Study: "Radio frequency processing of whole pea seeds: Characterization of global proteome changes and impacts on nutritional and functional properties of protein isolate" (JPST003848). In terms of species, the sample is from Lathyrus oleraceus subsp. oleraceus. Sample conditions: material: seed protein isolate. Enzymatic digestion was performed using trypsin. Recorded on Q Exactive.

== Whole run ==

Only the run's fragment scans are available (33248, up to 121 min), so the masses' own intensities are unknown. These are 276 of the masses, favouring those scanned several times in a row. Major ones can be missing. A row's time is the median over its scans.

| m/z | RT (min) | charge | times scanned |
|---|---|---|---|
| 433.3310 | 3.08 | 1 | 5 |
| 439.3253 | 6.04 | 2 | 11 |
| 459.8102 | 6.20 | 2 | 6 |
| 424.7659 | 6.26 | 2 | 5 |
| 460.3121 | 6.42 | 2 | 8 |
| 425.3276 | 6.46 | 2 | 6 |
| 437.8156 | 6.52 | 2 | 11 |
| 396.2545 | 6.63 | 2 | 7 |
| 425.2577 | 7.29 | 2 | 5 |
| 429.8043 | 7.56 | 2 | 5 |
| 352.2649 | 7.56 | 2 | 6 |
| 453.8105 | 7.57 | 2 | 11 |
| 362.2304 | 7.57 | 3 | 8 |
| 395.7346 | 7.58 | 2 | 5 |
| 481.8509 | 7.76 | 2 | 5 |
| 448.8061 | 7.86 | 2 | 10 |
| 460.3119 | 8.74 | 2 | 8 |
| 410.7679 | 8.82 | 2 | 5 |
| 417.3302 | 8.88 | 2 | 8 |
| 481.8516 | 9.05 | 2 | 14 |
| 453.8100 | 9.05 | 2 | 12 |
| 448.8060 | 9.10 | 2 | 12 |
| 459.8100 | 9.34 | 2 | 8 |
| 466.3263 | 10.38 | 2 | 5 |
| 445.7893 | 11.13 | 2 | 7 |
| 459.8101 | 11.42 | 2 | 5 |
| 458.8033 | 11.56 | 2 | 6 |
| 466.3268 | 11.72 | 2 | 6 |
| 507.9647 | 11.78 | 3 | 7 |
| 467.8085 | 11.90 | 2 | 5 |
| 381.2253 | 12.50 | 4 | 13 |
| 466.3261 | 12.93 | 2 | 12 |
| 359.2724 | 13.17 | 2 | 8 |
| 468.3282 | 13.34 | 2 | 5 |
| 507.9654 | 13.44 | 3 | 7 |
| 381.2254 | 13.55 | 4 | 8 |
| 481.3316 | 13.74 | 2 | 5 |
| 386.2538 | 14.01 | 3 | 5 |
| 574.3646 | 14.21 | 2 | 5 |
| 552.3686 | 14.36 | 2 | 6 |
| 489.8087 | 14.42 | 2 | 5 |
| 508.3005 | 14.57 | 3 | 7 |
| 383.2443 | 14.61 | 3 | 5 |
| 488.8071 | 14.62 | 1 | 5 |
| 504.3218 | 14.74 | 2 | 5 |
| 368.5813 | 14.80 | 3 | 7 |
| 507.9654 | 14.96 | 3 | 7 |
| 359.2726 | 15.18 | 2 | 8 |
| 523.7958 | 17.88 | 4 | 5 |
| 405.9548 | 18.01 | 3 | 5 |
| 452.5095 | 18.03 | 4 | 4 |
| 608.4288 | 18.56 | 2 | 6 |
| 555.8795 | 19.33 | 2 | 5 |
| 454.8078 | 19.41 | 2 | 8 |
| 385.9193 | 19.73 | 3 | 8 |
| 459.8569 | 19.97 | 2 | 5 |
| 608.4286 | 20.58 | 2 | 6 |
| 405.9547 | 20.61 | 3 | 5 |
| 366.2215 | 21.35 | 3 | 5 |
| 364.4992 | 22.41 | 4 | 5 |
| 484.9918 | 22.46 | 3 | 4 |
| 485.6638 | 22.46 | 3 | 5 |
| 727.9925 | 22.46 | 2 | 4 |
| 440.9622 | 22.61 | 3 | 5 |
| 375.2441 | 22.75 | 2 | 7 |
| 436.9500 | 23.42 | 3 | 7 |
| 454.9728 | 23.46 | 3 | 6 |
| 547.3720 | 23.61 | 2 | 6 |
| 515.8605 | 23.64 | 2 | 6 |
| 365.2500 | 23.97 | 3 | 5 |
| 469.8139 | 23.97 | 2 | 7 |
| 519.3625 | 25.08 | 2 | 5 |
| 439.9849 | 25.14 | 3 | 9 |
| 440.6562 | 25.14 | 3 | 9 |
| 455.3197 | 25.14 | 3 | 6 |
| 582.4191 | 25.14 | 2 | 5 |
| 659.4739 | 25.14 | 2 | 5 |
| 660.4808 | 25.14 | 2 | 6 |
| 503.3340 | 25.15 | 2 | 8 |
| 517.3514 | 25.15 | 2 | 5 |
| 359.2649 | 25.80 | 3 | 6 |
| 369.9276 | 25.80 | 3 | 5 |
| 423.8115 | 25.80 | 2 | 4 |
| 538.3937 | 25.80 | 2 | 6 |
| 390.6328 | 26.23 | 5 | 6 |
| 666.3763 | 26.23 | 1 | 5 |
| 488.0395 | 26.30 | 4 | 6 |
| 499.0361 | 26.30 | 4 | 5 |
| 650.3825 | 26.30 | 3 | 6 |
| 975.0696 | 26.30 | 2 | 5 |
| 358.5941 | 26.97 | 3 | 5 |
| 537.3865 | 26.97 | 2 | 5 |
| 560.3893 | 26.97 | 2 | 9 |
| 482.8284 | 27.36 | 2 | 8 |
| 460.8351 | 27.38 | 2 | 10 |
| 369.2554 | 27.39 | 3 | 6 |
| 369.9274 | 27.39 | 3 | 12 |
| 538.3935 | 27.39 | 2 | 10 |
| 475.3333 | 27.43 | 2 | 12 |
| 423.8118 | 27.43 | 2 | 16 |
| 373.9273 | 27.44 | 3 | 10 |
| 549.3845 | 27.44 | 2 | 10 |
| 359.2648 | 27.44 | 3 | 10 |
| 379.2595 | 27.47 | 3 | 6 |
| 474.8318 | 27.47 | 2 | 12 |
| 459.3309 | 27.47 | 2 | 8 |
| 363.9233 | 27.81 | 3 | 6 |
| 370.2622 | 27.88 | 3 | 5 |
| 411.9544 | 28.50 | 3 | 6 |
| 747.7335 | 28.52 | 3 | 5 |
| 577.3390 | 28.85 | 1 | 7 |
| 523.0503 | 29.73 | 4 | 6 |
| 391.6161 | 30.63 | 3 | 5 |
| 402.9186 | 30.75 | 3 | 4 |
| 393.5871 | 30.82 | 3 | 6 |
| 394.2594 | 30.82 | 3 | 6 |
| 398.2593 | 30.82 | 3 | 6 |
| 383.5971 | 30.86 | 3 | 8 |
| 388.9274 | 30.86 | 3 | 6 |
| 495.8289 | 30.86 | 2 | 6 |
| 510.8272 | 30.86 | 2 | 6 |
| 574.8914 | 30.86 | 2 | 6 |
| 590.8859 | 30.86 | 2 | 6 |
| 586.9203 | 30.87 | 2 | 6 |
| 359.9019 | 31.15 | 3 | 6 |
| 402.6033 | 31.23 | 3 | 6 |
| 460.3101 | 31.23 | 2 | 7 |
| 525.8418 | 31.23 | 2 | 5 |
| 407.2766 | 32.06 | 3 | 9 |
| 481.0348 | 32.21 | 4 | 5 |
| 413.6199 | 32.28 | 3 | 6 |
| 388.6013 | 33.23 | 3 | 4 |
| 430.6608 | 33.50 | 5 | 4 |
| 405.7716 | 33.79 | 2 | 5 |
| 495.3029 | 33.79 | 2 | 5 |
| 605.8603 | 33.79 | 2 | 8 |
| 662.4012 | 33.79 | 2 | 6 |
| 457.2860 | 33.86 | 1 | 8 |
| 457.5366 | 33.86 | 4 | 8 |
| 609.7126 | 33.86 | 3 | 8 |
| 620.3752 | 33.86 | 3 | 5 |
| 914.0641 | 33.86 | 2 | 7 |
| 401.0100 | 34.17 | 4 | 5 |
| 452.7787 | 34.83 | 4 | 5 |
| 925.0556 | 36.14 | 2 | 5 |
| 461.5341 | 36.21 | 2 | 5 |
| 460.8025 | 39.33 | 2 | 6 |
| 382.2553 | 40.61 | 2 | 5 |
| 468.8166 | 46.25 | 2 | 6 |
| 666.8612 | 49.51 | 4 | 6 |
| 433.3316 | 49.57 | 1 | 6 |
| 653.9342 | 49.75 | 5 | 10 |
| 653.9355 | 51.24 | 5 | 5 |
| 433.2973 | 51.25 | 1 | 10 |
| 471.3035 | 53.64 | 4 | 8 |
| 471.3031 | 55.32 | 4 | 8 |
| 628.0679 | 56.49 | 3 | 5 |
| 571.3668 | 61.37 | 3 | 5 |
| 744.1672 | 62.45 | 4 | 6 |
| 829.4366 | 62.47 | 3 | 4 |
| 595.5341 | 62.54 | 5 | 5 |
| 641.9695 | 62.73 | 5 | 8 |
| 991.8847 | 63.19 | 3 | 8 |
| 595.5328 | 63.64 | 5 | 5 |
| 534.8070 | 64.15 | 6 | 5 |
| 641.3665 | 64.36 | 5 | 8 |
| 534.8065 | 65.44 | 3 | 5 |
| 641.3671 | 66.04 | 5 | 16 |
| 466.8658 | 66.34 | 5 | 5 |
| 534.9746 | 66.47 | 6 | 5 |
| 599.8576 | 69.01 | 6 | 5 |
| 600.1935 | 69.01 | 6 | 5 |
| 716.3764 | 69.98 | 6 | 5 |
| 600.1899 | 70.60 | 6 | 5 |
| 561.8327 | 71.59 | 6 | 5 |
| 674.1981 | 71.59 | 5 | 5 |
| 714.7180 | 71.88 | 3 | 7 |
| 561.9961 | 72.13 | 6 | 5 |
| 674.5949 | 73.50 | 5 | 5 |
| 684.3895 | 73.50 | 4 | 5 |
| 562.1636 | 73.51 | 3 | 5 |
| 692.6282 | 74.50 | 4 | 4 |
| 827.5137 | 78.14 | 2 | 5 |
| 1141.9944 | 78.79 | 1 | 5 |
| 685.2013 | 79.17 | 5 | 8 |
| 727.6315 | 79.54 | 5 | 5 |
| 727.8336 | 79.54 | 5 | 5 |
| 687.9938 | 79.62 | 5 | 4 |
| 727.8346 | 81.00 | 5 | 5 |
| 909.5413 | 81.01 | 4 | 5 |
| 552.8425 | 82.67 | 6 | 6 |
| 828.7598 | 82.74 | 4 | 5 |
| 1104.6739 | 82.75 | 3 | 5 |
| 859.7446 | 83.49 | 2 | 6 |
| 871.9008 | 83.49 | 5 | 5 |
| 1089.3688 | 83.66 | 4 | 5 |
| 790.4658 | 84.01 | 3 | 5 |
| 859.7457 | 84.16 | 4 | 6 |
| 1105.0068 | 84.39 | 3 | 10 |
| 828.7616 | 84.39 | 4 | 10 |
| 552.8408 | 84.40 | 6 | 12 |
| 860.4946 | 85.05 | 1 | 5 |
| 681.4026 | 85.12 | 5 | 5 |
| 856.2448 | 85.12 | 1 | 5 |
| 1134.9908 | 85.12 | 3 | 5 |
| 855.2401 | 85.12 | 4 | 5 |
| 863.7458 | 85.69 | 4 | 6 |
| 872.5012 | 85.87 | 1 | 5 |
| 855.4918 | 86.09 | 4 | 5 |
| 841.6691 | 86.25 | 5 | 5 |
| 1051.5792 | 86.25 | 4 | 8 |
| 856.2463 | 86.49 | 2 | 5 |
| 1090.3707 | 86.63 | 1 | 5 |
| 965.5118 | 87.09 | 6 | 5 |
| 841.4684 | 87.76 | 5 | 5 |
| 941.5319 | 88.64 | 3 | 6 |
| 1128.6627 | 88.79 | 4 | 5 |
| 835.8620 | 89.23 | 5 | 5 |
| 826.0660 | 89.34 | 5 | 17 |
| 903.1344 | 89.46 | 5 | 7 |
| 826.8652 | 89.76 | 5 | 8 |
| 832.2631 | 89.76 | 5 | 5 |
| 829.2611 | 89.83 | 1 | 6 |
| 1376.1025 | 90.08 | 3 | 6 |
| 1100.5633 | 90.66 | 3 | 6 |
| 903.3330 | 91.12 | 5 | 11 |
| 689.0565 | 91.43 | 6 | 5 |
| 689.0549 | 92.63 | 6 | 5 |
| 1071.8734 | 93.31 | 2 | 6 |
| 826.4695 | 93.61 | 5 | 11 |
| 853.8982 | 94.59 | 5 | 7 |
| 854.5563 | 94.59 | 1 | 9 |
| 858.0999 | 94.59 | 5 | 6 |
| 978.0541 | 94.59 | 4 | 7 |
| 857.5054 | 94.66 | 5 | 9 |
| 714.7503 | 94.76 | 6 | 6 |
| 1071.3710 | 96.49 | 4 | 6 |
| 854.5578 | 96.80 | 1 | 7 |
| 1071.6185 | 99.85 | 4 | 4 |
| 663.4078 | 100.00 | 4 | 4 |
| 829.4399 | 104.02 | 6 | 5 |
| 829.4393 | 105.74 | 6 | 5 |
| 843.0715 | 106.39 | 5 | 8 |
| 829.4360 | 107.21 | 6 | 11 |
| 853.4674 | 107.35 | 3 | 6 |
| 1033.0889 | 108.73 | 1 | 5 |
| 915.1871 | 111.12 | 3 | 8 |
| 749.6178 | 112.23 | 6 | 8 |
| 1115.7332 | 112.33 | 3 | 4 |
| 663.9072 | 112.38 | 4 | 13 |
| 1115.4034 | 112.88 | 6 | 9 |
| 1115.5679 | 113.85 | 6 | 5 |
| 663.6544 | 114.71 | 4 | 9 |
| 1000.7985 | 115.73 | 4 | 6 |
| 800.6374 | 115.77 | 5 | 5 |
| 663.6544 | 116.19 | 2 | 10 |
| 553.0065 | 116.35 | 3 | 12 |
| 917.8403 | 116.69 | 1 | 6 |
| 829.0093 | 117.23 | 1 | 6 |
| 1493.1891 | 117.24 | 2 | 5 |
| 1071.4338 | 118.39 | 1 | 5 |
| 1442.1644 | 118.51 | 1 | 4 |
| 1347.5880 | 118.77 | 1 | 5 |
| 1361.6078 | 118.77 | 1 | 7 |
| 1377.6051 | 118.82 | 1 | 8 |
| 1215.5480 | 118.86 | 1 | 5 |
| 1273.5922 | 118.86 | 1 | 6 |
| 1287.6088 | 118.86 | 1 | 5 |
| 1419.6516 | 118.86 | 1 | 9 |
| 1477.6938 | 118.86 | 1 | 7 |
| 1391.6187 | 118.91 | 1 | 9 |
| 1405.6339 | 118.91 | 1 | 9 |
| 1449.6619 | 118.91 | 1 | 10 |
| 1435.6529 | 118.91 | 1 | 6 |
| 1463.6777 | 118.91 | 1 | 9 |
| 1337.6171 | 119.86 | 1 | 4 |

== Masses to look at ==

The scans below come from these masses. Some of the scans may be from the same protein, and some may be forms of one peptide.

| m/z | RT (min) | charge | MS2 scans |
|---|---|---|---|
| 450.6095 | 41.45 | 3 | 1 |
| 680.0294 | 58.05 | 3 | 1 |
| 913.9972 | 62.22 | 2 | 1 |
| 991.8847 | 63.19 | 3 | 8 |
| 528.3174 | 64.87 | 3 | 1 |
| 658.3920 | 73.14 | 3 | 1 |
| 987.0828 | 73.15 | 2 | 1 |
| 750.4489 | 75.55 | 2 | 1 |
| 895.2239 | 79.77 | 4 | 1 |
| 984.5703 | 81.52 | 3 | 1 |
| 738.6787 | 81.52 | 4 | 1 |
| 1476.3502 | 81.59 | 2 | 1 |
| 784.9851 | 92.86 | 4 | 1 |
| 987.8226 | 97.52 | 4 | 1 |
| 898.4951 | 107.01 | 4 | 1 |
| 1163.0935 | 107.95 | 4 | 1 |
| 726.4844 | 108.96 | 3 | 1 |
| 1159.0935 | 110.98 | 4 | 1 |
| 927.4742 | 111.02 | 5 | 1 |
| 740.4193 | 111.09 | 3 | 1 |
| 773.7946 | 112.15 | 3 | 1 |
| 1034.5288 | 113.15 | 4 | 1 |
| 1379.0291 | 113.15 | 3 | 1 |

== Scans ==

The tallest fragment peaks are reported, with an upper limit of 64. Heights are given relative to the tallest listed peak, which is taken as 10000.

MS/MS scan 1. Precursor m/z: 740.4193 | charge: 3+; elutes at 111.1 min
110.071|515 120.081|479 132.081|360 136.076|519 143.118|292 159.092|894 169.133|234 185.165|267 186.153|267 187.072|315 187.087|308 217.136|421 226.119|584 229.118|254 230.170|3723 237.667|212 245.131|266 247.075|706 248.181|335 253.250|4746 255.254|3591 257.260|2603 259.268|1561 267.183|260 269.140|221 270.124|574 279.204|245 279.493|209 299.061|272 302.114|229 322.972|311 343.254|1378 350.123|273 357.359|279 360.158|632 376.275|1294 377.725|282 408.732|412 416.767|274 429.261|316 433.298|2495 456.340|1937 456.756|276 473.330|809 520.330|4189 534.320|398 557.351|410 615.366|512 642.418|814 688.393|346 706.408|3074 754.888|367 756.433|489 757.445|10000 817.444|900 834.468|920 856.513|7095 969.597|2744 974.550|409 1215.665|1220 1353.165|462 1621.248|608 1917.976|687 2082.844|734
Possible sequences:
1. (tmt)-ILWDVLMDAVQWSGK(tmt) - secure, 99%
Assignments: 159.092 -> immonium W; 187.072 -> DA internal; 217.136 -> LM-CO internal; 230.170 -> intact tag; 245.131 -> LM internal; 247.075 -> MD internal; 302.114 -> WD internal; 343.254 -> b1; 360.158 -> LMD internal; 376.275 -> y1; 408.732 -> y5-H2O²⁺; 433.298 -> y2; 456.340 -> b2; 520.330 -> y3; 642.418 -> b3; 688.393 -> y4-H2O; 706.408 -> y4; 757.445 -> b4; 817.444 -> y5-NH3; 834.468 -> y5; 856.513 -> b5; 969.597 -> b6; 1215.665 -> b8

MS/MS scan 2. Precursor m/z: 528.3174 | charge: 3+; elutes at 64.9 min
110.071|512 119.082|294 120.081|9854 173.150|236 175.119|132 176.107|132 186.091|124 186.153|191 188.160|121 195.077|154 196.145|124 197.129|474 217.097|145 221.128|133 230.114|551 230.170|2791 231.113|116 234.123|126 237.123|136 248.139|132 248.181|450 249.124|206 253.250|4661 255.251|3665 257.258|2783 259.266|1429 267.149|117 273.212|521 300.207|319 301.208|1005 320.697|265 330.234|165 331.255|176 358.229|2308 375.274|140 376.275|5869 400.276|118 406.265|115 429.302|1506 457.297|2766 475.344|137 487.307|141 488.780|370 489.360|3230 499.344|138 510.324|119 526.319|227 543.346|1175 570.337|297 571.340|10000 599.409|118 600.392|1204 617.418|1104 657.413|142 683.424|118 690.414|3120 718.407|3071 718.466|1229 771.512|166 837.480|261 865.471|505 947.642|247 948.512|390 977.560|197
Possible sequences:
1. (tmt)-AGVNFFTQIK(tmt) - secure, 99%
Assignments: 120.081 -> immonium F; 221.128 -> FT-CO internal; 230.114 -> TQ internal; 230.170 -> intact tag; 231.113 -> FT-H2O internal; 249.124 -> FT internal; 273.212 -> a1; 301.208 -> b1; 330.234 -> a2; 358.229 -> b2; 376.275 -> y1; 429.302 -> a3; 457.297 -> b3; 489.360 -> y2; 543.346 -> a4; 571.340 -> b4; 599.409 -> y3-H2O; 600.392 -> y3-NH3; 617.418 -> y3; 690.414 -> a5; 718.407 -> b5; 718.466 -> y4; 837.480 -> a6; 865.471 -> b6; 948.512 -> b7-H2O

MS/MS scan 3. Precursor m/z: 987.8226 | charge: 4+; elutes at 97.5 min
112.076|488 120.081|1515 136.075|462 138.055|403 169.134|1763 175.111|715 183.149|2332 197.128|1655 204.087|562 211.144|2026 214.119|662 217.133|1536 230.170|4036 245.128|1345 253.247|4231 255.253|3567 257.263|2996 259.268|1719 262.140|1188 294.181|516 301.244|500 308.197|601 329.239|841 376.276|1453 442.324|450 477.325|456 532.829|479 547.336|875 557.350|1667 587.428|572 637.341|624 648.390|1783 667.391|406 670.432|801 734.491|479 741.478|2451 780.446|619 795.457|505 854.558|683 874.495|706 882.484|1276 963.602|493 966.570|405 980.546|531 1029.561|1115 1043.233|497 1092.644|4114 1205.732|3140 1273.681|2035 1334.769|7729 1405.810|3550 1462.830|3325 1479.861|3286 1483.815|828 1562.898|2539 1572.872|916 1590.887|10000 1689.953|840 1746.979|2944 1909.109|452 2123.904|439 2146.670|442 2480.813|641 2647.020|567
Possible sequences:
1. (tmt)-K(tmt)FQTEIEAGQVGVNVPIPVPLPFFSFTGNK(tmt) - probable, 90%
Assignments: 120.081 -> immonium F; 169.134 -> VP-CO internal; 183.149 -> PI-CO internal; 197.128 -> VP internal; 211.144 -> PI internal; 214.119 -> VN internal; 217.133 -> PF-CO internal; 230.170 -> intact tag; 245.128 -> PF internal; 294.181 -> PVP internal; 308.197 -> PIP internal; 376.276 -> y1; 547.336 -> y3; 587.428 -> b1; 637.341 -> y9²⁺; 648.390 -> y4; 734.491 -> b2; 795.457 -> y5; 882.484 -> y6; 963.602 -> b4; 980.546 -> b14²⁺; 1029.561 -> y7; 1092.644 -> b5; 1205.732 -> b6; 1273.681 -> y9; 1334.769 -> b7; 1405.810 -> b8; 1462.830 -> b9; 1483.815 -> y11; 1562.898 -> a10; 1572.872 -> b10-H2O; 1590.887 -> b10; 1689.953 -> b11; 1746.979 -> b12

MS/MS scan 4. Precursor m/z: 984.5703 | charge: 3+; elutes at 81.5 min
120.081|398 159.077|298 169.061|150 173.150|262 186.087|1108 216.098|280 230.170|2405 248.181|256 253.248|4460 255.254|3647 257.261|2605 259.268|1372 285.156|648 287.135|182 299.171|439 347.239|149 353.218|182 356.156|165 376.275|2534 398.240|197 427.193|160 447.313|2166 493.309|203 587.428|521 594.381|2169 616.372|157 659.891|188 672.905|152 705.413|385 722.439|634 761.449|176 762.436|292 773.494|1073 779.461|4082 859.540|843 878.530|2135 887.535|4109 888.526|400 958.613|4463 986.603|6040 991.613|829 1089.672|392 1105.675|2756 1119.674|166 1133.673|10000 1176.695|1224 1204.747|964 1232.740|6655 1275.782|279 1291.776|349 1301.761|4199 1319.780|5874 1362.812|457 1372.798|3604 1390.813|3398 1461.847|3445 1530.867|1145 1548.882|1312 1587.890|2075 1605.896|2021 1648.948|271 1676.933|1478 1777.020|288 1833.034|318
Possible sequences:
1. (tmt)-K(tmt)GENVFVSAASGAVGQLVGQFAK(tmt) - secure, 99%
Assignments: 120.081 -> immonium F; 159.077 -> SA internal; 186.087 -> GQ internal; 216.098 -> ASG internal; 230.170 -> intact tag; 285.156 -> VGQ internal; 287.135 -> AASG internal; 299.171 -> GQL internal; 376.275 -> y1; 398.240 -> VGQL internal; 447.313 -> y2; 587.428 -> b1; 594.381 -> y3; 705.413 -> y4-NH3; 722.439 -> y4; 762.436 -> y5-NH3; 773.494 -> b3; 779.461 -> y5; 859.540 -> a4; 878.530 -> y6; 887.535 -> b4; 958.613 -> a5; 986.603 -> b5; 991.613 -> y7; 1105.675 -> a6; 1119.674 -> y8; 1133.673 -> b6; 1176.695 -> y9; 1204.747 -> a7; 1232.740 -> b7; 1291.776 -> a8; 1301.761 -> b8-H2O; 1319.780 -> b8; 1362.812 -> a9; 1372.798 -> b9-H2O; 1390.813 -> b9; 1461.847 -> b10; 1530.867 -> b11-H2O; 1548.882 -> b11; 1587.890 -> b12-H2O; 1605.896 -> b12; 1648.948 -> a13; 1676.933 -> b13; 1833.034 -> b15

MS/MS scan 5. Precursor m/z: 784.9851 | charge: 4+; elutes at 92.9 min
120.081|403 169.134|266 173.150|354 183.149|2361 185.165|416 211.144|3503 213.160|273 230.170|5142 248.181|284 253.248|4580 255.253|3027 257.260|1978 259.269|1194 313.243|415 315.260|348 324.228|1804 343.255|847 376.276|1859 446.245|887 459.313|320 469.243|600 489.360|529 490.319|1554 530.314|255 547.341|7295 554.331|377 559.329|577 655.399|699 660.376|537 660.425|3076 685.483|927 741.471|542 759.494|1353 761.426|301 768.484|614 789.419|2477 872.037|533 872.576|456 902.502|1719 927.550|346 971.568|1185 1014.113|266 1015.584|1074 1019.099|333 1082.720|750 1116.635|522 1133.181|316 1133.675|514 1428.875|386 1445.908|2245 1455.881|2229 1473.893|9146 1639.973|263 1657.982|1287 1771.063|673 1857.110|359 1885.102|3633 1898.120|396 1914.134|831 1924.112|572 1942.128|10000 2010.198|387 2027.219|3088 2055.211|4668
Possible sequences:
1. (tmt)-SELTELLTK(tmt)PSLNGIPLLVLGNK(tmt) - secure, 99%
Assignments: 183.149 -> IP-CO internal; 185.165 -> LV-CO internal; 211.144 -> IP internal; 213.160 -> LV internal; 230.170 -> intact tag; 324.228 -> IPL internal; 376.276 -> y1; 446.245 -> b2; 459.313 -> TK(tmt) internal; 469.243 -> PSLNG internal; 490.319 -> y2; 530.314 -> y3-NH3; 547.341 -> y3; 559.329 -> b3; 660.376 -> b4; 660.425 -> y4; 685.483 -> LLTK(tmt) internal; 759.494 -> y5; 761.426 -> a5; 789.419 -> b5; 872.576 -> y6; 902.502 -> b6; 971.568 -> b14²⁺; 1015.584 -> b7; 1019.099 -> b15-H2O²⁺; 1082.720 -> y8; 1116.635 -> b8; 1133.181 -> b17²⁺; 1133.675 -> b17²⁺ 13C; 1445.908 -> a9; 1455.881 -> b9-H2O; 1473.893 -> b9; 1639.973 -> b11-H2O; 1657.982 -> b11; 1771.063 -> b12; 1857.110 -> a13; 1885.102 -> b13; 1914.134 -> a14; 1924.112 -> b14-H2O; 1942.128 -> b14; 2027.219 -> a15; 2055.211 -> b15

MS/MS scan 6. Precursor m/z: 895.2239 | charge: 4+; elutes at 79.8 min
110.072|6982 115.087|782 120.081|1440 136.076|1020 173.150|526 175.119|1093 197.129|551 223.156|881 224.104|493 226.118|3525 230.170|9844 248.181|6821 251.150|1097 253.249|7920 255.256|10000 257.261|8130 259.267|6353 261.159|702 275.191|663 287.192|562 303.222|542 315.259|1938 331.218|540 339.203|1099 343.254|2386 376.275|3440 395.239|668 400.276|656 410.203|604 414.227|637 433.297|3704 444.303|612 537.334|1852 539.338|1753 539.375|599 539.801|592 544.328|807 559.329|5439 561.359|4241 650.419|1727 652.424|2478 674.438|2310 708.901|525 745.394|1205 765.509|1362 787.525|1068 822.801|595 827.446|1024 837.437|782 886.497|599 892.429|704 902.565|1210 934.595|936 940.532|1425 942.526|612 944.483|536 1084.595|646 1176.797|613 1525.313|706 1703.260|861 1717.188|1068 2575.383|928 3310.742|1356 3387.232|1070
Possible sequences:
1. [+229.1629]-IPVC[+45.9877]GM[+15.9949]ISQYN[+0.9840]LTQHEGITNLAHIIYK[+229.1629] - outside chance, 30%
2. [+229.1629]-IPVC[+45.9877]GM[+15.9949]ISQYNLTQHEGITNLAHIIYK[+229.1629] selected as M+1 - outside chance, 30%
3. [+229.1629]-IPVC[+45.9877]GM[+15.9949]ISQYNLTQHEGITN[+0.9840]LAHIIYK[+229.1629] - outside chance, 15%
4. [+229.1629]-IPVC[+45.9877]GM[+15.9949]ISQ[+0.9840]YNLTQHEGITNLAHIIYK[+229.1629] - outside chance, 5%
The extra dalton could be deamidation or an isotope peak.
Assignments for the leading candidate: 110.072 -> immonium H; 136.076 -> immonium Y; 230.170 -> intact tag; 315.259 -> a1; 343.254 -> b1; 376.275 -> y1; 539.338 -> y2; 539.375 -> b3; 652.424 -> y3; 745.394 -> b5; 765.509 -> y4; 892.429 -> b6; 902.565 -> y5

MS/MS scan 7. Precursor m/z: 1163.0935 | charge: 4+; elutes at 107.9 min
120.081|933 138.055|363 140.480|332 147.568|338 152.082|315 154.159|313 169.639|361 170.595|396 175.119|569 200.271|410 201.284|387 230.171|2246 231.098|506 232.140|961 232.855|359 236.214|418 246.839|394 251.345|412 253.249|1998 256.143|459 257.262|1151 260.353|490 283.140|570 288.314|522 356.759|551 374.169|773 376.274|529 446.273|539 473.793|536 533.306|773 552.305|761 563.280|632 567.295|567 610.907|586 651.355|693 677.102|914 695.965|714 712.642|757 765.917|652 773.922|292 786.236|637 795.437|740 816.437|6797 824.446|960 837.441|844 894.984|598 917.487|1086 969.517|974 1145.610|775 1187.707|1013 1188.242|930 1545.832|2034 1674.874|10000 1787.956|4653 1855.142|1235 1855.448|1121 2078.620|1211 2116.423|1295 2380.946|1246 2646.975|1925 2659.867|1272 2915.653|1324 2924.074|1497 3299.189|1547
Possible sequences:
1. (tmt)-NLDRDFLPTPFELFPPSLGNALMQATENM(ox)NLTPWSLTGR - uncertain, 55%
2. (tmt)-NLDRDFLPTPFELFPPSLGNALM(ox)QATENMNLTPWSLTGR - outside chance, 35%
Too few site-determining ions to place the modification firmly.
Assignments for the leading candidate: 120.081 -> immonium F; 175.119 -> y1; 230.171 -> intact tag; 231.098 -> TE internal; 232.140 -> y2; 374.169 -> PFE internal; 446.273 -> y4; 533.306 -> y5; 552.305 -> b7²⁺; 651.355 -> b9²⁺; 816.437 -> y7; 917.487 -> y8; 1545.832 -> b11; 1674.874 -> b12; 1787.956 -> b13

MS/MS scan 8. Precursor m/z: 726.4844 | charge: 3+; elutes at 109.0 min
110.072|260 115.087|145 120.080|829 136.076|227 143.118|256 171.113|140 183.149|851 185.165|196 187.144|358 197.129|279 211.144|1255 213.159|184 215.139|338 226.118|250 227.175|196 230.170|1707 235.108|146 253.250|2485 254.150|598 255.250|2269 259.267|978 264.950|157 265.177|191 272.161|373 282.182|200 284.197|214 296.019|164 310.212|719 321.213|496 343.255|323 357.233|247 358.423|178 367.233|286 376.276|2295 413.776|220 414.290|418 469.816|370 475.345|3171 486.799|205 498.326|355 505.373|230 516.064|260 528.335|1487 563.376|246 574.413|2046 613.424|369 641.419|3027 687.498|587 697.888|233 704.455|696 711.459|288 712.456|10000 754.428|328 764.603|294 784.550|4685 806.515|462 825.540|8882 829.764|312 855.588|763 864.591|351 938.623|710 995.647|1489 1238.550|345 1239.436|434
Possible sequences:
1. (tmt)-IANLALLGLTLAPLVVK(tmt) - secure, 99%
Assignments: 143.118 -> LG-CO internal; 171.113 -> LG internal; 183.149 -> PL-CO internal; 185.165 -> LV-CO internal; 187.144 -> LT-CO internal; 197.129 -> LT-H2O internal; 211.144 -> PL internal; 213.159 -> LV internal; 215.139 -> LT internal; 227.175 -> LL internal; 230.170 -> intact tag; 254.150 -> GLT-H2O internal; 272.161 -> GLT internal; 282.182 -> LAP internal; 284.197 -> LLG internal; 310.212 -> PLV internal; 343.255 -> b1; 376.276 -> y1; 414.290 -> b2; 475.345 -> y2; 528.335 -> b3; 574.413 -> y3; 613.424 -> a4; 641.419 -> b4; 687.498 -> y4; 712.456 -> b5; 784.550 -> y5; 825.540 -> b6; 855.588 -> y6; 938.623 -> b7; 995.647 -> b8

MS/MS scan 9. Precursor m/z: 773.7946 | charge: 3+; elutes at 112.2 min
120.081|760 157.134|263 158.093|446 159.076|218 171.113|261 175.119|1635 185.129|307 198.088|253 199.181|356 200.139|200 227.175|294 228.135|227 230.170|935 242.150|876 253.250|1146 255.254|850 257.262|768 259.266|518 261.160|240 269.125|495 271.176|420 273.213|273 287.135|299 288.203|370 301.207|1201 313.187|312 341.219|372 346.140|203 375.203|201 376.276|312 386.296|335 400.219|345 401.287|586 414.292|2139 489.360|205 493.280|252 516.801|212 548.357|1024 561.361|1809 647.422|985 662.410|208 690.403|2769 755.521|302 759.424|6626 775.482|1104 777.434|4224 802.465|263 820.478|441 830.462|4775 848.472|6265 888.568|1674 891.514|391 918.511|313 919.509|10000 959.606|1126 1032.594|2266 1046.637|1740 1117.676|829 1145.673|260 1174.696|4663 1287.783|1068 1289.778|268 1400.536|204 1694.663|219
Possible sequences:
1. (tmt)-AIFESAALIGASALQVFLLR - secure, 99%
Assignments: 120.081 -> immonium F; 157.134 -> AL-CO internal; 158.093 -> y1-NH3; 159.076 -> SA internal; 171.113 -> IG internal; 175.119 -> y1; 185.129 -> AL internal; 199.181 -> LI-CO internal; 200.139 -> QV-CO internal; 227.175 -> LI internal; 228.135 -> QV internal; 230.170 -> intact tag; 242.150 -> LQ internal; 261.160 -> IF internal; 271.176 -> y2-NH3; 273.213 -> a1; 287.135 -> GASA internal; 288.203 -> y2; 301.207 -> b1; 313.187 -> ALQ internal; 341.219 -> LQV internal; 375.203 -> QVF internal; 386.296 -> a2; 400.219 -> SALQ internal; 401.287 -> y3; 414.292 -> b2; 548.357 -> y4; 561.361 -> b3; 647.422 -> y5; 662.410 -> a4; 690.403 -> b4; 759.424 -> b5-H2O; 775.482 -> y6; 777.434 -> b5; 820.478 -> a6; 830.462 -> b6-H2O; 848.472 -> b6; 888.568 -> y7; 891.514 -> a7; 919.509 -> b7; 959.606 -> y8; 1032.594 -> b8; 1046.637 -> y9; 1117.676 -> y10; 1145.673 -> b9; 1174.696 -> y11; 1287.783 -> y12

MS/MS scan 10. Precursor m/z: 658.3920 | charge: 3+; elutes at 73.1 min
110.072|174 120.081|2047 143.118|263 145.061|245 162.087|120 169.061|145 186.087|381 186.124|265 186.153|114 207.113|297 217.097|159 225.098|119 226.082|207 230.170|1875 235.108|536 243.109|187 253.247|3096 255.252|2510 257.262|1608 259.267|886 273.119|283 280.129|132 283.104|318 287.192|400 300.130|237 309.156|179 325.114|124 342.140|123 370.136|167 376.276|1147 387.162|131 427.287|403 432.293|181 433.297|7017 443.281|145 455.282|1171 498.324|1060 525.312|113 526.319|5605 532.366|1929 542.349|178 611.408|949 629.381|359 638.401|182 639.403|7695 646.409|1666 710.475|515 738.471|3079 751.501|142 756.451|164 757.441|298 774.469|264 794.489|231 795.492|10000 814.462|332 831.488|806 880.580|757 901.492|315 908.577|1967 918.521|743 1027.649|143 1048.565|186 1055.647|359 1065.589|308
Possible sequences:
1. (tmt)-GPAALVGIFSGQNVGK(tmt) - favoured, 65%
2. (tmt)-GPAALVGLFSGQNVGK(tmt) - outside chance, 35%
Leucine and isoleucine cannot be told apart here.
Assignments for the leading candidate: 120.081 -> immonium F; 145.061 -> SG internal; 186.087 -> GQ internal; 207.113 -> FS-CO internal; 217.097 -> FS-H2O internal; 230.170 -> intact tag; 235.108 -> FS internal; 243.109 -> QN internal; 273.119 -> SGQ internal; 287.192 -> b1; 300.130 -> GQN internal; 376.276 -> y1; 387.162 -> SGQN internal; 427.287 -> a3; 433.297 -> y2; 455.282 -> b3; 498.324 -> a4; 526.319 -> b4; 532.366 -> y3; 611.408 -> a5; 629.381 -> y4-NH3; 639.403 -> b5; 646.409 -> y4; 710.475 -> a6; 738.471 -> b6; 757.441 -> y5-NH3; 774.469 -> y5; 795.492 -> b7; 814.462 -> y6-NH3; 831.488 -> y6; 880.580 -> a8; 901.492 -> y7-NH3; 908.577 -> b8; 918.521 -> y7; 1027.649 -> a9; 1048.565 -> y8-NH3; 1055.647 -> b9; 1065.589 -> y8

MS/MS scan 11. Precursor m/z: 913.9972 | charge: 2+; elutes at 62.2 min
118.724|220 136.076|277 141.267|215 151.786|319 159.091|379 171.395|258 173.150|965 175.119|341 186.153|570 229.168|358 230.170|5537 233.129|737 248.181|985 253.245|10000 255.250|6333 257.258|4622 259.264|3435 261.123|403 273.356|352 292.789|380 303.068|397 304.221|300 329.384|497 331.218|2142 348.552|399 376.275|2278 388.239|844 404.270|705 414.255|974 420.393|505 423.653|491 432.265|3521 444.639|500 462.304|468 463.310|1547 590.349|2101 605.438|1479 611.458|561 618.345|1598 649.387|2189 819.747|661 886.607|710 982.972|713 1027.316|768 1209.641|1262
Possible sequences:
1. (tmt)-TTWPYGSGVWSK(tmt) - secure, 99%
Assignments: 136.076 -> immonium Y; 159.091 -> immonium W; 230.170 -> intact tag; 331.218 -> b1; 376.275 -> y1; 404.270 -> a2; 414.255 -> b2-H2O; 432.265 -> b2; 463.310 -> y2; 590.349 -> a3; 618.345 -> b3; 649.387 -> y3; 1209.641 -> y9

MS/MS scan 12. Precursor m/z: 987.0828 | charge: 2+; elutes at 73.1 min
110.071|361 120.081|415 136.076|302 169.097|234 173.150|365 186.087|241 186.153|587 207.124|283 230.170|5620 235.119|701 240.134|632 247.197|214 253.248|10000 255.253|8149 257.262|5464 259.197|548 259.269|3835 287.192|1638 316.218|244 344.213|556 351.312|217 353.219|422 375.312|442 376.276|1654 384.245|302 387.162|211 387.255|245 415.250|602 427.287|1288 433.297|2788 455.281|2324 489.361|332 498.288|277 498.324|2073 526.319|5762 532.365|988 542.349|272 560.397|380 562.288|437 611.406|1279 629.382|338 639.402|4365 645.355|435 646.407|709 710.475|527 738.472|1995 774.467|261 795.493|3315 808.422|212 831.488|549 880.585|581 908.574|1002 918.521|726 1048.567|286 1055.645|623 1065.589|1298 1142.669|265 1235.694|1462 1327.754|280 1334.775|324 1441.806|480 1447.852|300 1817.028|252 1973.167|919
Possible sequences:
1. (tmt)-GPAALVGIFSGQNVGK(tmt) - favoured, 65%
2. (tmt)-GPAALVGLFSGQNVGK(tmt) - outside chance, 35%
Leucine and isoleucine cannot be told apart here.
Assignments for the leading candidate: 120.081 -> immonium F; 169.097 -> PA internal; 186.087 -> GQ internal; 230.170 -> intact tag; 240.134 -> PAA internal; 259.197 -> a1; 287.192 -> b1; 353.219 -> PAAL internal; 376.276 -> y1; 384.245 -> b2; 387.162 -> SGQN internal; 427.287 -> a3; 433.297 -> y2; 455.281 -> b3; 498.324 -> a4; 526.319 -> b4; 532.365 -> y3; 611.406 -> a5; 629.382 -> y4-NH3; 639.402 -> b5; 646.407 -> y4; 710.475 -> a6; 738.472 -> b6; 774.467 -> y5; 795.493 -> b7; 831.488 -> y6; 880.585 -> a8; 908.574 -> b8; 918.521 -> y7; 1048.567 -> y8-NH3; 1055.645 -> b9; 1065.589 -> y8; 1142.669 -> b10; 1235.694 -> y10; 1327.754 -> b12; 1441.806 -> b13; 1447.852 -> y12; 1973.167 -> parent

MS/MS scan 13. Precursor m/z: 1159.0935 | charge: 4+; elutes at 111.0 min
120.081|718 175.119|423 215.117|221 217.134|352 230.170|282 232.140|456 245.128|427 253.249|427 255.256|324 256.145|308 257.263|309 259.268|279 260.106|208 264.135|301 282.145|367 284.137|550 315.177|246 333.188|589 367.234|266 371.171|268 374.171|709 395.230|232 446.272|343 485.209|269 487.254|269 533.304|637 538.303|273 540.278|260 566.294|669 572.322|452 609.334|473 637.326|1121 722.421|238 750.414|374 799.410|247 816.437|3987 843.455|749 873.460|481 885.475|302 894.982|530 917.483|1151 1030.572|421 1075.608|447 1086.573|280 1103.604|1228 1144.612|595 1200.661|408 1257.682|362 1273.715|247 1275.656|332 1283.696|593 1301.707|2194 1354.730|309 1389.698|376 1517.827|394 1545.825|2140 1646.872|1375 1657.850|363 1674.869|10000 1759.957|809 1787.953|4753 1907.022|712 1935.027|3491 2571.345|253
Possible sequences:
1. (tmt)-NLDRDFLPTPFELFPPSLGNALMQATENMNLTPWSLTGR - secure, 99%
Assignments: 120.081 -> immonium F; 175.119 -> y1; 215.117 -> y2-NH3; 217.134 -> PF-CO internal; 230.170 -> intact tag; 232.140 -> y2; 245.128 -> PF internal; 256.145 -> PW-CO internal; 260.106 -> MQ internal; 264.135 -> PPS-H2O internal; 282.145 -> PPS internal; 284.137 -> PW internal; 315.177 -> y3-H2O; 333.188 -> y3; 371.171 -> PWS internal; 374.171 -> PFE internal; 395.230 -> PPSL internal; 446.272 -> y4; 487.254 -> b6-NH3²⁺; 533.304 -> y5; 540.278 -> PSLGNA internal; 566.294 -> PPSLGN internal; 572.322 -> b3; 799.410 -> y7-NH3; 816.437 -> y7; 843.455 -> b5; 885.475 -> b13-H2O²⁺; 917.483 -> y8; 1030.572 -> y9; 1075.608 -> a7; 1086.573 -> b7-NH3; 1103.604 -> b7; 1144.612 -> y10; 1200.661 -> b8; 1273.715 -> a9; 1275.656 -> y11; 1283.696 -> b9-H2O; 1301.707 -> b9; 1389.698 -> y12; 1517.827 -> a11; 1545.825 -> b11; 1646.872 -> a12; 1657.850 -> b12-NH3; 1674.869 -> b12; 1759.957 -> a13; 1787.953 -> b13; 1907.022 -> a14; 1935.027 -> b14; 2571.345 -> b21

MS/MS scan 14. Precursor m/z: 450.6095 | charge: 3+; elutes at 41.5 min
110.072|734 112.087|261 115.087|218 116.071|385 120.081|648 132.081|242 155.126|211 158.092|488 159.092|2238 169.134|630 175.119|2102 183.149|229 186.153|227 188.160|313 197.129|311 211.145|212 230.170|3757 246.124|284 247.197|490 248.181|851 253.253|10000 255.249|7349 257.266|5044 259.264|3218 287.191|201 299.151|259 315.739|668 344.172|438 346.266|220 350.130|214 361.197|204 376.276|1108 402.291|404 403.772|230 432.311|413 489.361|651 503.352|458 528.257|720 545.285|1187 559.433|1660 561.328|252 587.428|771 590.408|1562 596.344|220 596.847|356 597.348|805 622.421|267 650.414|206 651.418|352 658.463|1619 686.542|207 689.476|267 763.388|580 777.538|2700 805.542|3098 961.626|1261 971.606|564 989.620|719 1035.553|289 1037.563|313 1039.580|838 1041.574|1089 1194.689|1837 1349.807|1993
Possible sequences:
1. (tmt)-K(tmt)AFPSWR - secure, 98%
Assignments: 112.087 -> immonium R-NH3; 120.081 -> immonium F; 158.092 -> y1-NH3; 159.092 -> immonium W; 175.119 -> y1; 230.170 -> intact tag; 344.172 -> y2-NH3; 361.197 -> y2; 528.257 -> y4-NH3; 545.285 -> y4; 559.433 -> a1; 587.428 -> b1; 658.463 -> b2; 763.388 -> y6; 777.538 -> a3; 805.542 -> b3; 961.626 -> a5; 971.606 -> b5-H2O; 989.620 -> b5; 1349.807 -> parent

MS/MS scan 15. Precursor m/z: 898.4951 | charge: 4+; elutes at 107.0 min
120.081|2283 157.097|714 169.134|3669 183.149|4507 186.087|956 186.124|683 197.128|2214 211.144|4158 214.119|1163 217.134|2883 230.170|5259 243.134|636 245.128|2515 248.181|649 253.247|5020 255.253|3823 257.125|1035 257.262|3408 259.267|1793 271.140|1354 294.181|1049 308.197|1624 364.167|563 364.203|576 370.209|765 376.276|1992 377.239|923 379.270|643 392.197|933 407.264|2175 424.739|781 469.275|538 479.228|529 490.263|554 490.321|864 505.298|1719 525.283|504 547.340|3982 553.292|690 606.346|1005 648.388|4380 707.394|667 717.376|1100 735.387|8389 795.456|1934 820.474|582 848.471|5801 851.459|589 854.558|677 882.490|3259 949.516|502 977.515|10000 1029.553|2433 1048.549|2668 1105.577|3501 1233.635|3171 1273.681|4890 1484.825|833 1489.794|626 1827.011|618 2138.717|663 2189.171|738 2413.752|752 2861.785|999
Relative to scan 3, this peptide measures about 357.31 Da lighter. The peaks in common include scan 3's y1, y3, y4, y5, y6, y7 and y9.
Possible sequences:
1. (tmt)-FQTEIEAGQVGVNVPIPVPLPFFSFTGNK(tmt) - secure, 99%
Assignments: 120.081 -> immonium F; 157.097 -> VG internal; 169.134 -> VP-CO internal; 183.149 -> PI-CO internal; 186.087 -> GQ internal; 186.124 -> VN-CO internal; 197.128 -> VP internal; 211.144 -> PI internal; 214.119 -> VN internal; 217.134 -> PF-CO internal; 230.170 -> intact tag; 243.134 -> EI internal; 245.128 -> PF internal; 257.125 -> AGQ internal; 271.140 -> GVN internal; 294.181 -> PVP internal; 308.197 -> PIP internal; 370.209 -> VGVN internal; 376.276 -> y1; 377.239 -> b1; 392.197 -> PFF internal; 407.264 -> VPIP internal; 479.228 -> PFFS internal; 490.321 -> y2; 505.298 -> b2; 547.340 -> y3; 606.346 -> b3; 648.388 -> y4; 707.394 -> a4; 717.376 -> b4-H2O; 735.387 -> b4; 795.456 -> y5; 820.474 -> a5; 848.471 -> b5; 882.490 -> y6; 949.516 -> a6; 977.515 -> b6; 1029.553 -> y7; 1048.549 -> b7; 1105.577 -> b8; 1233.635 -> b9; 1273.681 -> y9

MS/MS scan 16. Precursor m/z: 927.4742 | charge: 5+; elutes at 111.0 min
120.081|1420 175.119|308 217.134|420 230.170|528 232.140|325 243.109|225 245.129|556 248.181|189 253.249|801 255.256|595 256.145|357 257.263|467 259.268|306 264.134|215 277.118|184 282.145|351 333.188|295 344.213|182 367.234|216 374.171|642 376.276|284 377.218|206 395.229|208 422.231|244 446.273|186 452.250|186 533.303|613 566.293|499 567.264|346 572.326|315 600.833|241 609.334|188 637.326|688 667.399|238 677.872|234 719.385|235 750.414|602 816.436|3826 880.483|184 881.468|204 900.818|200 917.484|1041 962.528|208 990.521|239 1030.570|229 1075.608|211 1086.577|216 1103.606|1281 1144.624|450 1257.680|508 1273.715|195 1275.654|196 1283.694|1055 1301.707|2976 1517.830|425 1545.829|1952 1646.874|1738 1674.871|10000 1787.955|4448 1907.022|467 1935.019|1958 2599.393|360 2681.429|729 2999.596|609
The same neutral mass as scan 13, in a different charge state and at about the same time. The peaks in common include that scan's y2, y3, y4, y5, y7, y8, y9 and y11.
Possible sequences:
1. (tmt)-NLDRDFLPTPFELFPPSLGNALMQATENMNLTPWSLTGR - secure, 99%
Assignments: 120.081 -> immonium F; 175.119 -> y1; 217.134 -> PF-CO internal; 230.170 -> intact tag; 232.140 -> y2; 243.109 -> GNA internal; 245.129 -> PF internal; 264.134 -> PPS-H2O internal; 277.118 -> FE internal; 282.145 -> PPS internal; 333.188 -> y3; 344.213 -> b1; 374.171 -> PFE internal; 395.229 -> PPSL internal; 422.231 -> b5²⁺; 446.273 -> y4; 452.250 -> PPSLG internal; 533.303 -> y5; 566.293 -> PPSLGN internal; 572.326 -> b3; 600.833 -> b8²⁺; 719.385 -> y6; 816.436 -> y7; 917.484 -> y8; 962.528 -> a6; 990.521 -> b6; 1030.570 -> y9; 1075.608 -> a7; 1086.577 -> b7-NH3; 1103.606 -> b7; 1273.715 -> a9; 1275.654 -> y11; 1283.694 -> b9-H2O; 1301.707 -> b9; 1517.830 -> a11; 1545.829 -> b11; 1646.874 -> a12; 1674.871 -> b12; 1787.955 -> b13; 1907.022 -> a14; 1935.019 -> b14

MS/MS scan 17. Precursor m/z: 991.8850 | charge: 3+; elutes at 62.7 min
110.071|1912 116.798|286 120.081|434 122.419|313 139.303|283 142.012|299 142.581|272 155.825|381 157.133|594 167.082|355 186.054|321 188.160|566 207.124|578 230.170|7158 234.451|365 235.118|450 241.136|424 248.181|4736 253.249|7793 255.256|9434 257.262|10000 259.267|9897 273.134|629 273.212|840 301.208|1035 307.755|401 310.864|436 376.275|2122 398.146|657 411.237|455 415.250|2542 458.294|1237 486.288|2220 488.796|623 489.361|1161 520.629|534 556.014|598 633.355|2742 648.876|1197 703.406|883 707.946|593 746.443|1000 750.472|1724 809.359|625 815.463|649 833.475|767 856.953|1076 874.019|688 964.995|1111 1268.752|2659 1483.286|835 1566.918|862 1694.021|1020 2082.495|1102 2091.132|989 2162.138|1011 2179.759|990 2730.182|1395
Possible sequences: no confident match

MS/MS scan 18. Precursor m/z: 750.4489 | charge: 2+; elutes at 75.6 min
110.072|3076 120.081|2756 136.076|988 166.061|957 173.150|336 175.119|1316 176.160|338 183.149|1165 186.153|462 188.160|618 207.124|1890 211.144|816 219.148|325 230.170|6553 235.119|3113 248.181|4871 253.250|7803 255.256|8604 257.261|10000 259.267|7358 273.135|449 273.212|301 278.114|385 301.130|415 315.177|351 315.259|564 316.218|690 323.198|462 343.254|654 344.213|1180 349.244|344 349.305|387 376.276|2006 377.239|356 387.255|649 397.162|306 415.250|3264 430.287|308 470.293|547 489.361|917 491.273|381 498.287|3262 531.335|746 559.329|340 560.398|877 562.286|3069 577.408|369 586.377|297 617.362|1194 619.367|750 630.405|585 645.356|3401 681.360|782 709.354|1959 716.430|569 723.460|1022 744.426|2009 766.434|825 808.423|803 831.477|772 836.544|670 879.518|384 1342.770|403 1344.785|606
Possible sequences:
1. (tmt)-FLEFILPHVR - probable, 90%
Assignments: 110.072 -> immonium H; 120.081 -> immonium F; 175.119 -> y1; 230.170 -> intact tag; 349.244 -> a1; 377.239 -> b1; 491.273 -> y4-NH3; 619.367 -> b3; 766.434 -> b4; 879.518 -> b5

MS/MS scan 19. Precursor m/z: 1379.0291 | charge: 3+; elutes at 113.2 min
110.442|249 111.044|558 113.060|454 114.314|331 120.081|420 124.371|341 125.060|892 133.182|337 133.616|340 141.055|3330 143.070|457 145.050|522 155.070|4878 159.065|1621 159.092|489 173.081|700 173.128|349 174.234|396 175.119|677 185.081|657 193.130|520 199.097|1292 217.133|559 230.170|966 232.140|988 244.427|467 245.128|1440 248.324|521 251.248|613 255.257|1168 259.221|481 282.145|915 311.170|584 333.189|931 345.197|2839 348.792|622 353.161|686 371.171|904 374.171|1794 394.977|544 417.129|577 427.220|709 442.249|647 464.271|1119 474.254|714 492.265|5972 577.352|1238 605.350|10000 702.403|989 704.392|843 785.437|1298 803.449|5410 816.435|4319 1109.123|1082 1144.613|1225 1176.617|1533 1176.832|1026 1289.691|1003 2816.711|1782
Against scan 16, this peptide measures about 498.27 Da lighter. Shared peaks include scan 16's y1, y2, y3 and y7. Moved by the same mass: scan 16's b7 to 605.350 (b3 here), b9 to 803.449 (b5 here), b12 to 1176.617 (b8 here), b13 to 1289.691 (b9 here).
Possible sequences:
1. (tmt)-DFLPTPFELFPPSLGNALMQATENMNLTPWSLTGR - probable, 90%
Assignments: 120.081 -> immonium F; 159.092 -> immonium W; 175.119 -> y1; 217.133 -> PF-CO internal; 230.170 -> intact tag; 232.140 -> y2; 245.128 -> PF internal; 282.145 -> PPS internal; 333.189 -> y3; 345.197 -> b1; 353.161 -> PWS-H2O internal; 371.171 -> PWS internal; 374.171 -> PFE internal; 464.271 -> a2; 474.254 -> b2-H2O; 492.265 -> b2; 577.352 -> a3; 605.350 -> b3; 702.403 -> b4; 785.437 -> b5-H2O; 803.449 -> b5; 816.435 -> y7; 1144.613 -> y10; 1176.617 -> b8; 1289.691 -> b9

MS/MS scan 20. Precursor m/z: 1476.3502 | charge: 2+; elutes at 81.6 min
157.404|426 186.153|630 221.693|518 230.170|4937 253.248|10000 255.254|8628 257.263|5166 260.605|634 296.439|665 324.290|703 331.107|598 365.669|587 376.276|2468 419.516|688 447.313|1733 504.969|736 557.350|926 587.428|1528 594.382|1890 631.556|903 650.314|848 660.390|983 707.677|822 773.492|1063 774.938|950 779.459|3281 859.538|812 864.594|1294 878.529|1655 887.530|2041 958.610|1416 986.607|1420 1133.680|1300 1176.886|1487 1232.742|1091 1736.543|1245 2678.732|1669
Same neutral mass as scan 4, at another charge and at about the same time. Recurring here: scan 4's b5, b6, b7, y1, y2, y3, y5 and y6.
Possible sequences:
1. (tmt)-K(tmt)GENVFVSAASGAVGQLVGQFAK(tmt) - secure, 99%
Assignments: 230.170 -> intact tag; 376.276 -> y1; 447.313 -> y2; 587.428 -> b1; 594.382 -> y3; 773.492 -> b3; 774.938 -> b11²⁺; 779.459 -> y5; 859.538 -> a4; 878.529 -> y6; 887.530 -> b4; 958.610 -> a5; 986.607 -> b5; 1133.680 -> b6; 1232.742 -> b7

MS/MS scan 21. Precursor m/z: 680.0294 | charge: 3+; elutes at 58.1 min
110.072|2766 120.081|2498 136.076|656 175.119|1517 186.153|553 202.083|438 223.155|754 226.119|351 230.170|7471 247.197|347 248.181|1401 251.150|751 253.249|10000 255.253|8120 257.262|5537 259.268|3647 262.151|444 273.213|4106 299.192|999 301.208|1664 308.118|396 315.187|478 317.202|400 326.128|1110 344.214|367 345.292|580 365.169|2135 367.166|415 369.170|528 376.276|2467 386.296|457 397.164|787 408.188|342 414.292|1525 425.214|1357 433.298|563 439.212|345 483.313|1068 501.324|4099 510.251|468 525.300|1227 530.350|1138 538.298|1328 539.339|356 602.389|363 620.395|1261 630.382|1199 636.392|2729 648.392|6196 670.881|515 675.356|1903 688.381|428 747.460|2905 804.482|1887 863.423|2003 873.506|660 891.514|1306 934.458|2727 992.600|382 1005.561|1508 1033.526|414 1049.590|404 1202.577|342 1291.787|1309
Possible sequences:
1. (tmt)-AISFVGSNVAGMHIYSR - secure, 99%
Assignments: 110.072 -> immonium H; 120.081 -> immonium F; 136.076 -> immonium Y; 175.119 -> y1; 202.083 -> SN internal; 223.155 -> HI-CO internal; 230.170 -> intact tag; 251.150 -> HI internal; 262.151 -> y2; 273.213 -> a1; 301.208 -> b1; 326.128 -> GMH internal; 386.296 -> a2; 397.164 -> AGMH internal; 408.188 -> y3-NH3; 414.292 -> b2; 425.214 -> y3; 439.212 -> GMHI internal; 483.313 -> b3-H2O; 501.324 -> b3; 538.298 -> y4; 620.395 -> a4; 630.382 -> b4-H2O; 648.392 -> b4; 675.356 -> y5; 747.460 -> b5; 804.482 -> b6; 863.423 -> y7; 873.506 -> b7-H2O; 891.514 -> b7; 934.458 -> y8; 1005.561 -> b8; 1033.526 -> y9

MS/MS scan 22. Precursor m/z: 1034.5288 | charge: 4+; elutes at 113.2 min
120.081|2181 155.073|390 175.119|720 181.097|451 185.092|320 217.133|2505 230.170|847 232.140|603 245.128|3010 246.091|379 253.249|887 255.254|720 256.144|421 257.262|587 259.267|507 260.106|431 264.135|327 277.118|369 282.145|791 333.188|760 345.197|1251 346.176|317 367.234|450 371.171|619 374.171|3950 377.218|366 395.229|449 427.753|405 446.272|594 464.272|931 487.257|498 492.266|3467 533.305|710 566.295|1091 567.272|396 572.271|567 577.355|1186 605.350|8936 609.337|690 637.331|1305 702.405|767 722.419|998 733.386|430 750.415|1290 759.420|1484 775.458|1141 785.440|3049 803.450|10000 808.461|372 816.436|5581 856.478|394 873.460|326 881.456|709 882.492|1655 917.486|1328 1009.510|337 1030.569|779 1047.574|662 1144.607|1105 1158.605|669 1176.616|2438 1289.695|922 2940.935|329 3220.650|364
Same neutral mass as scan 19, in a different charge state and at about the same time. Recurring here: scan 19's b5, b8, b9, y1, y2, y3, y7 and y10.
Possible sequences:
1. (tmt)-DFLPTPFELFPPSLGNALMQATENMNLTPWSLTGR - secure, 99%
Assignments: 120.081 -> immonium F; 175.119 -> y1; 185.092 -> PS internal; 217.133 -> PF-CO internal; 230.170 -> intact tag; 232.140 -> y2; 245.128 -> PF internal; 246.091 -> NM internal; 260.106 -> MQ internal; 264.135 -> PPS-H2O internal; 277.118 -> FE internal; 282.145 -> PPS internal; 333.188 -> y3; 345.197 -> b1; 346.176 -> TPF internal; 371.171 -> PWS internal; 374.171 -> PFE internal; 395.229 -> PPSL internal; 446.272 -> y4; 464.272 -> a2; 487.257 -> PFEL internal; 492.266 -> b2; 533.305 -> y5; 566.295 -> PPSLGN internal; 572.271 -> PTPFE internal; 577.355 -> a3; 605.350 -> b3; 702.405 -> b4; 775.458 -> a5; 785.440 -> b5-H2O; 803.450 -> b5; 816.436 -> y7; 882.492 -> b6-H2O; 917.486 -> y8; 1030.569 -> y9; 1047.574 -> b7; 1144.607 -> y10; 1158.605 -> b8-H2O; 1176.616 -> b8; 1289.695 -> b9

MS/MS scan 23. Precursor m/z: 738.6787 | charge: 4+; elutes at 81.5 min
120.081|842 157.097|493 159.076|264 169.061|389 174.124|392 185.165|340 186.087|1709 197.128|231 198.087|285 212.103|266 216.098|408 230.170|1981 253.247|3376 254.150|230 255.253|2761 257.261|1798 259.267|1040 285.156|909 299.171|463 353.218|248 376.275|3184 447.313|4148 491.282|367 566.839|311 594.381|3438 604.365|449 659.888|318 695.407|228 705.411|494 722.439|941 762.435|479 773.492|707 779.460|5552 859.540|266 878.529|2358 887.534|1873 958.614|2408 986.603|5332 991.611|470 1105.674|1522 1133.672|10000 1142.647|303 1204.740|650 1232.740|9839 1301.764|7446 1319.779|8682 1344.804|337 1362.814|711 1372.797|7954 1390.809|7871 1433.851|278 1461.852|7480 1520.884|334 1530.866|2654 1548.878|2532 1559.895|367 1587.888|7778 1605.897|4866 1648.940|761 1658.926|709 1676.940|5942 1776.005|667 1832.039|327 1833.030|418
Same neutral mass as scan 20, at another charge and at about the same time. Shared peaks include scan 20's b5, b6, b7, y1, y2, y3, y5 and y6.
Possible sequences:
1. (tmt)-K(tmt)GENVFVSAASGAVGQLVGQFAK(tmt) - secure, 99%
Assignments: 120.081 -> immonium F; 157.097 -> VG internal; 159.076 -> SA internal; 186.087 -> GQ internal; 198.087 -> ASG-H2O internal; 216.098 -> ASG internal; 230.170 -> intact tag; 285.156 -> VGQ internal; 299.171 -> GQL internal; 376.275 -> y1; 447.313 -> y2; 594.381 -> y3; 705.411 -> y4-NH3; 722.439 -> y4; 762.435 -> y5-NH3; 773.492 -> b3; 779.460 -> y5; 859.540 -> a4; 878.529 -> y6; 887.534 -> b4; 958.614 -> a5; 986.603 -> b5; 991.611 -> y7; 1105.674 -> a6; 1133.672 -> b6; 1204.740 -> a7; 1232.740 -> b7; 1301.764 -> b8-H2O; 1319.779 -> b8; 1362.814 -> a9; 1372.797 -> b9-H2O; 1390.809 -> b9; 1433.851 -> a10; 1461.852 -> b10; 1520.884 -> a11; 1530.866 -> b11-H2O; 1548.878 -> b11; 1587.888 -> b12-H2O; 1605.897 -> b12; 1648.940 -> a13; 1658.926 -> b13-H2O; 1676.940 -> b13; 1776.005 -> b14; 1833.030 -> b15

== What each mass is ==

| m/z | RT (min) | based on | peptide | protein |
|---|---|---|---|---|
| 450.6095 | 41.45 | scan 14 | (tmt)-K(tmt)AFPSWR | methylmalonate-semialdehyde dehydrogenase (CoA acylating) (A0A9D4VLW2) |
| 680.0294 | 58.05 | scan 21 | (tmt)-AISFVGSNVAGMHIYSR | methylmalonate-semialdehyde dehydrogenase (CoA acylating) (A0A9D4VLW2) |
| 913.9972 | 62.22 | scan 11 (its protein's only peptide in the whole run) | (tmt)-TTWPYGSGVWSK(tmt) | threonine synthase (A0A9D4X2Q2) (rests on one peptide) |
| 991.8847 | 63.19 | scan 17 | no label | - |
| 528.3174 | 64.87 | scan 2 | (tmt)-AGVNFFTQIK(tmt) | methylmalonate-semialdehyde dehydrogenase (CoA acylating) (A0A9D4VLW2) |
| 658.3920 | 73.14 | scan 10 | (tmt)-GPAALVGIFSGQNVGK(tmt) (I or L uncertain) | Enoyl reductase (ER) domain-containing protein (A0A9D4XLA9) |
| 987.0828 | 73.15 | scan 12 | (tmt)-GPAALVGIFSGQNVGK(tmt) (I or L uncertain) | Enoyl reductase (ER) domain-containing protein (A0A9D4XLA9) |
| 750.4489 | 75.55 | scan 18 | (tmt)-FLEFILPHVR | Enoyl reductase (ER) domain-containing protein (A0A9D4XLA9) |
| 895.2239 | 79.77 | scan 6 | [+229.1629]-IPVC[+45.9877]GM[+15.9949]ISQYN[+0.9840]LTQHEGITNLAHIIYK[+229.1629] (only a guess) | Enoyl reductase (ER) domain-containing protein (A0A9D4XLA9), if the peptide is right |
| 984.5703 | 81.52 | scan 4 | (tmt)-K(tmt)GENVFVSAASGAVGQLVGQFAK(tmt) | Enoyl reductase (ER) domain-containing protein (A0A9D4XLA9) |
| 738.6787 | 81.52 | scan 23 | (tmt)-K(tmt)GENVFVSAASGAVGQLVGQFAK(tmt) | Enoyl reductase (ER) domain-containing protein (A0A9D4XLA9) |
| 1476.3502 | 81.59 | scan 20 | (tmt)-K(tmt)GENVFVSAASGAVGQLVGQFAK(tmt) | Enoyl reductase (ER) domain-containing protein (A0A9D4XLA9) |
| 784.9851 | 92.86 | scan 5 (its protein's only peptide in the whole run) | (tmt)-SELTELLTK(tmt)PSLNGIPLLVLGNK(tmt) | ADP-ribosylation factor-like protein 8c (A0A9D4YBV6) (rests on one peptide) |
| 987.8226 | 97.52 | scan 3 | (tmt)-K(tmt)FQTEIEAGQVGVNVPIPVPLPFFSFTGNK(tmt) | methylmalonate-semialdehyde dehydrogenase (CoA acylating) (A0A9D4VLW2) |
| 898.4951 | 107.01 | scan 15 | (tmt)-FQTEIEAGQVGVNVPIPVPLPFFSFTGNK(tmt) | methylmalonate-semialdehyde dehydrogenase (CoA acylating) (A0A9D4VLW2) |
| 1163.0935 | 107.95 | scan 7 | (tmt)-NLDRDFLPTPFELFPPSLGNALMQATENM(ox)NLTPWSLTGR (site uncertain) | SHSP domain-containing protein (A0A9D4VZS2) |
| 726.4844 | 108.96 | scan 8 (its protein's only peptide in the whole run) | (tmt)-IANLALLGLTLAPLVVK(tmt) | Signal peptide peptidase (A0A9D4WIC6) (rests on one peptide) |
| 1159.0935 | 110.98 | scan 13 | (tmt)-NLDRDFLPTPFELFPPSLGNALMQATENMNLTPWSLTGR | SHSP domain-containing protein (A0A9D4VZS2) |
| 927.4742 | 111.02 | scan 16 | (tmt)-NLDRDFLPTPFELFPPSLGNALMQATENMNLTPWSLTGR | SHSP domain-containing protein (A0A9D4VZS2) |
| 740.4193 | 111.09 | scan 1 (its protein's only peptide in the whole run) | (tmt)-ILWDVLMDAVQWSGK(tmt) | W2 domain-containing protein (A0A9D4XVS8) (rests on one peptide) |
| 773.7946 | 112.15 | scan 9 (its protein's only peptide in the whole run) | (tmt)-AIFESAALIGASALQVFLLR | GOLD domain-containing protein (A0A9D4Y8P1) (rests on one peptide) |
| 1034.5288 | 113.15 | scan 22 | (tmt)-DFLPTPFELFPPSLGNALMQATENMNLTPWSLTGR | SHSP domain-containing protein (A0A9D4VZS2) |
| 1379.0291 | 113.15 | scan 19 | (tmt)-DFLPTPFELFPPSLGNALMQATENMNLTPWSLTGR | SHSP domain-containing protein (A0A9D4VZS2) |

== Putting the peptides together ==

- Scans 2, 3, 14, 15 and 21: 5 peptides of methylmalonate-semialdehyde dehydrogenase (CoA acylating) (KIW84_072668, A0A9D4VLW2). These scans cover residues 123-129, 291-307, 494-523 and 536-545 of its 570 residues.
- Scans 4, 10, 12, 18, 20 and 23: 3 peptides of Enoyl reductase (ER) domain-containing protein (KIW84_046206, A0A9D4XLA9). These scans cover residues 154-176, 295-304 and 321-336 of its 344 residues. Scan 6 may belong here too.
- Scans 7, 13, 16, 19 and 22: 2 peptides of SHSP domain-containing protein (KIW84_077034, A0A9D4VZS2). These scans cover residues 77-115 of its 213 residues.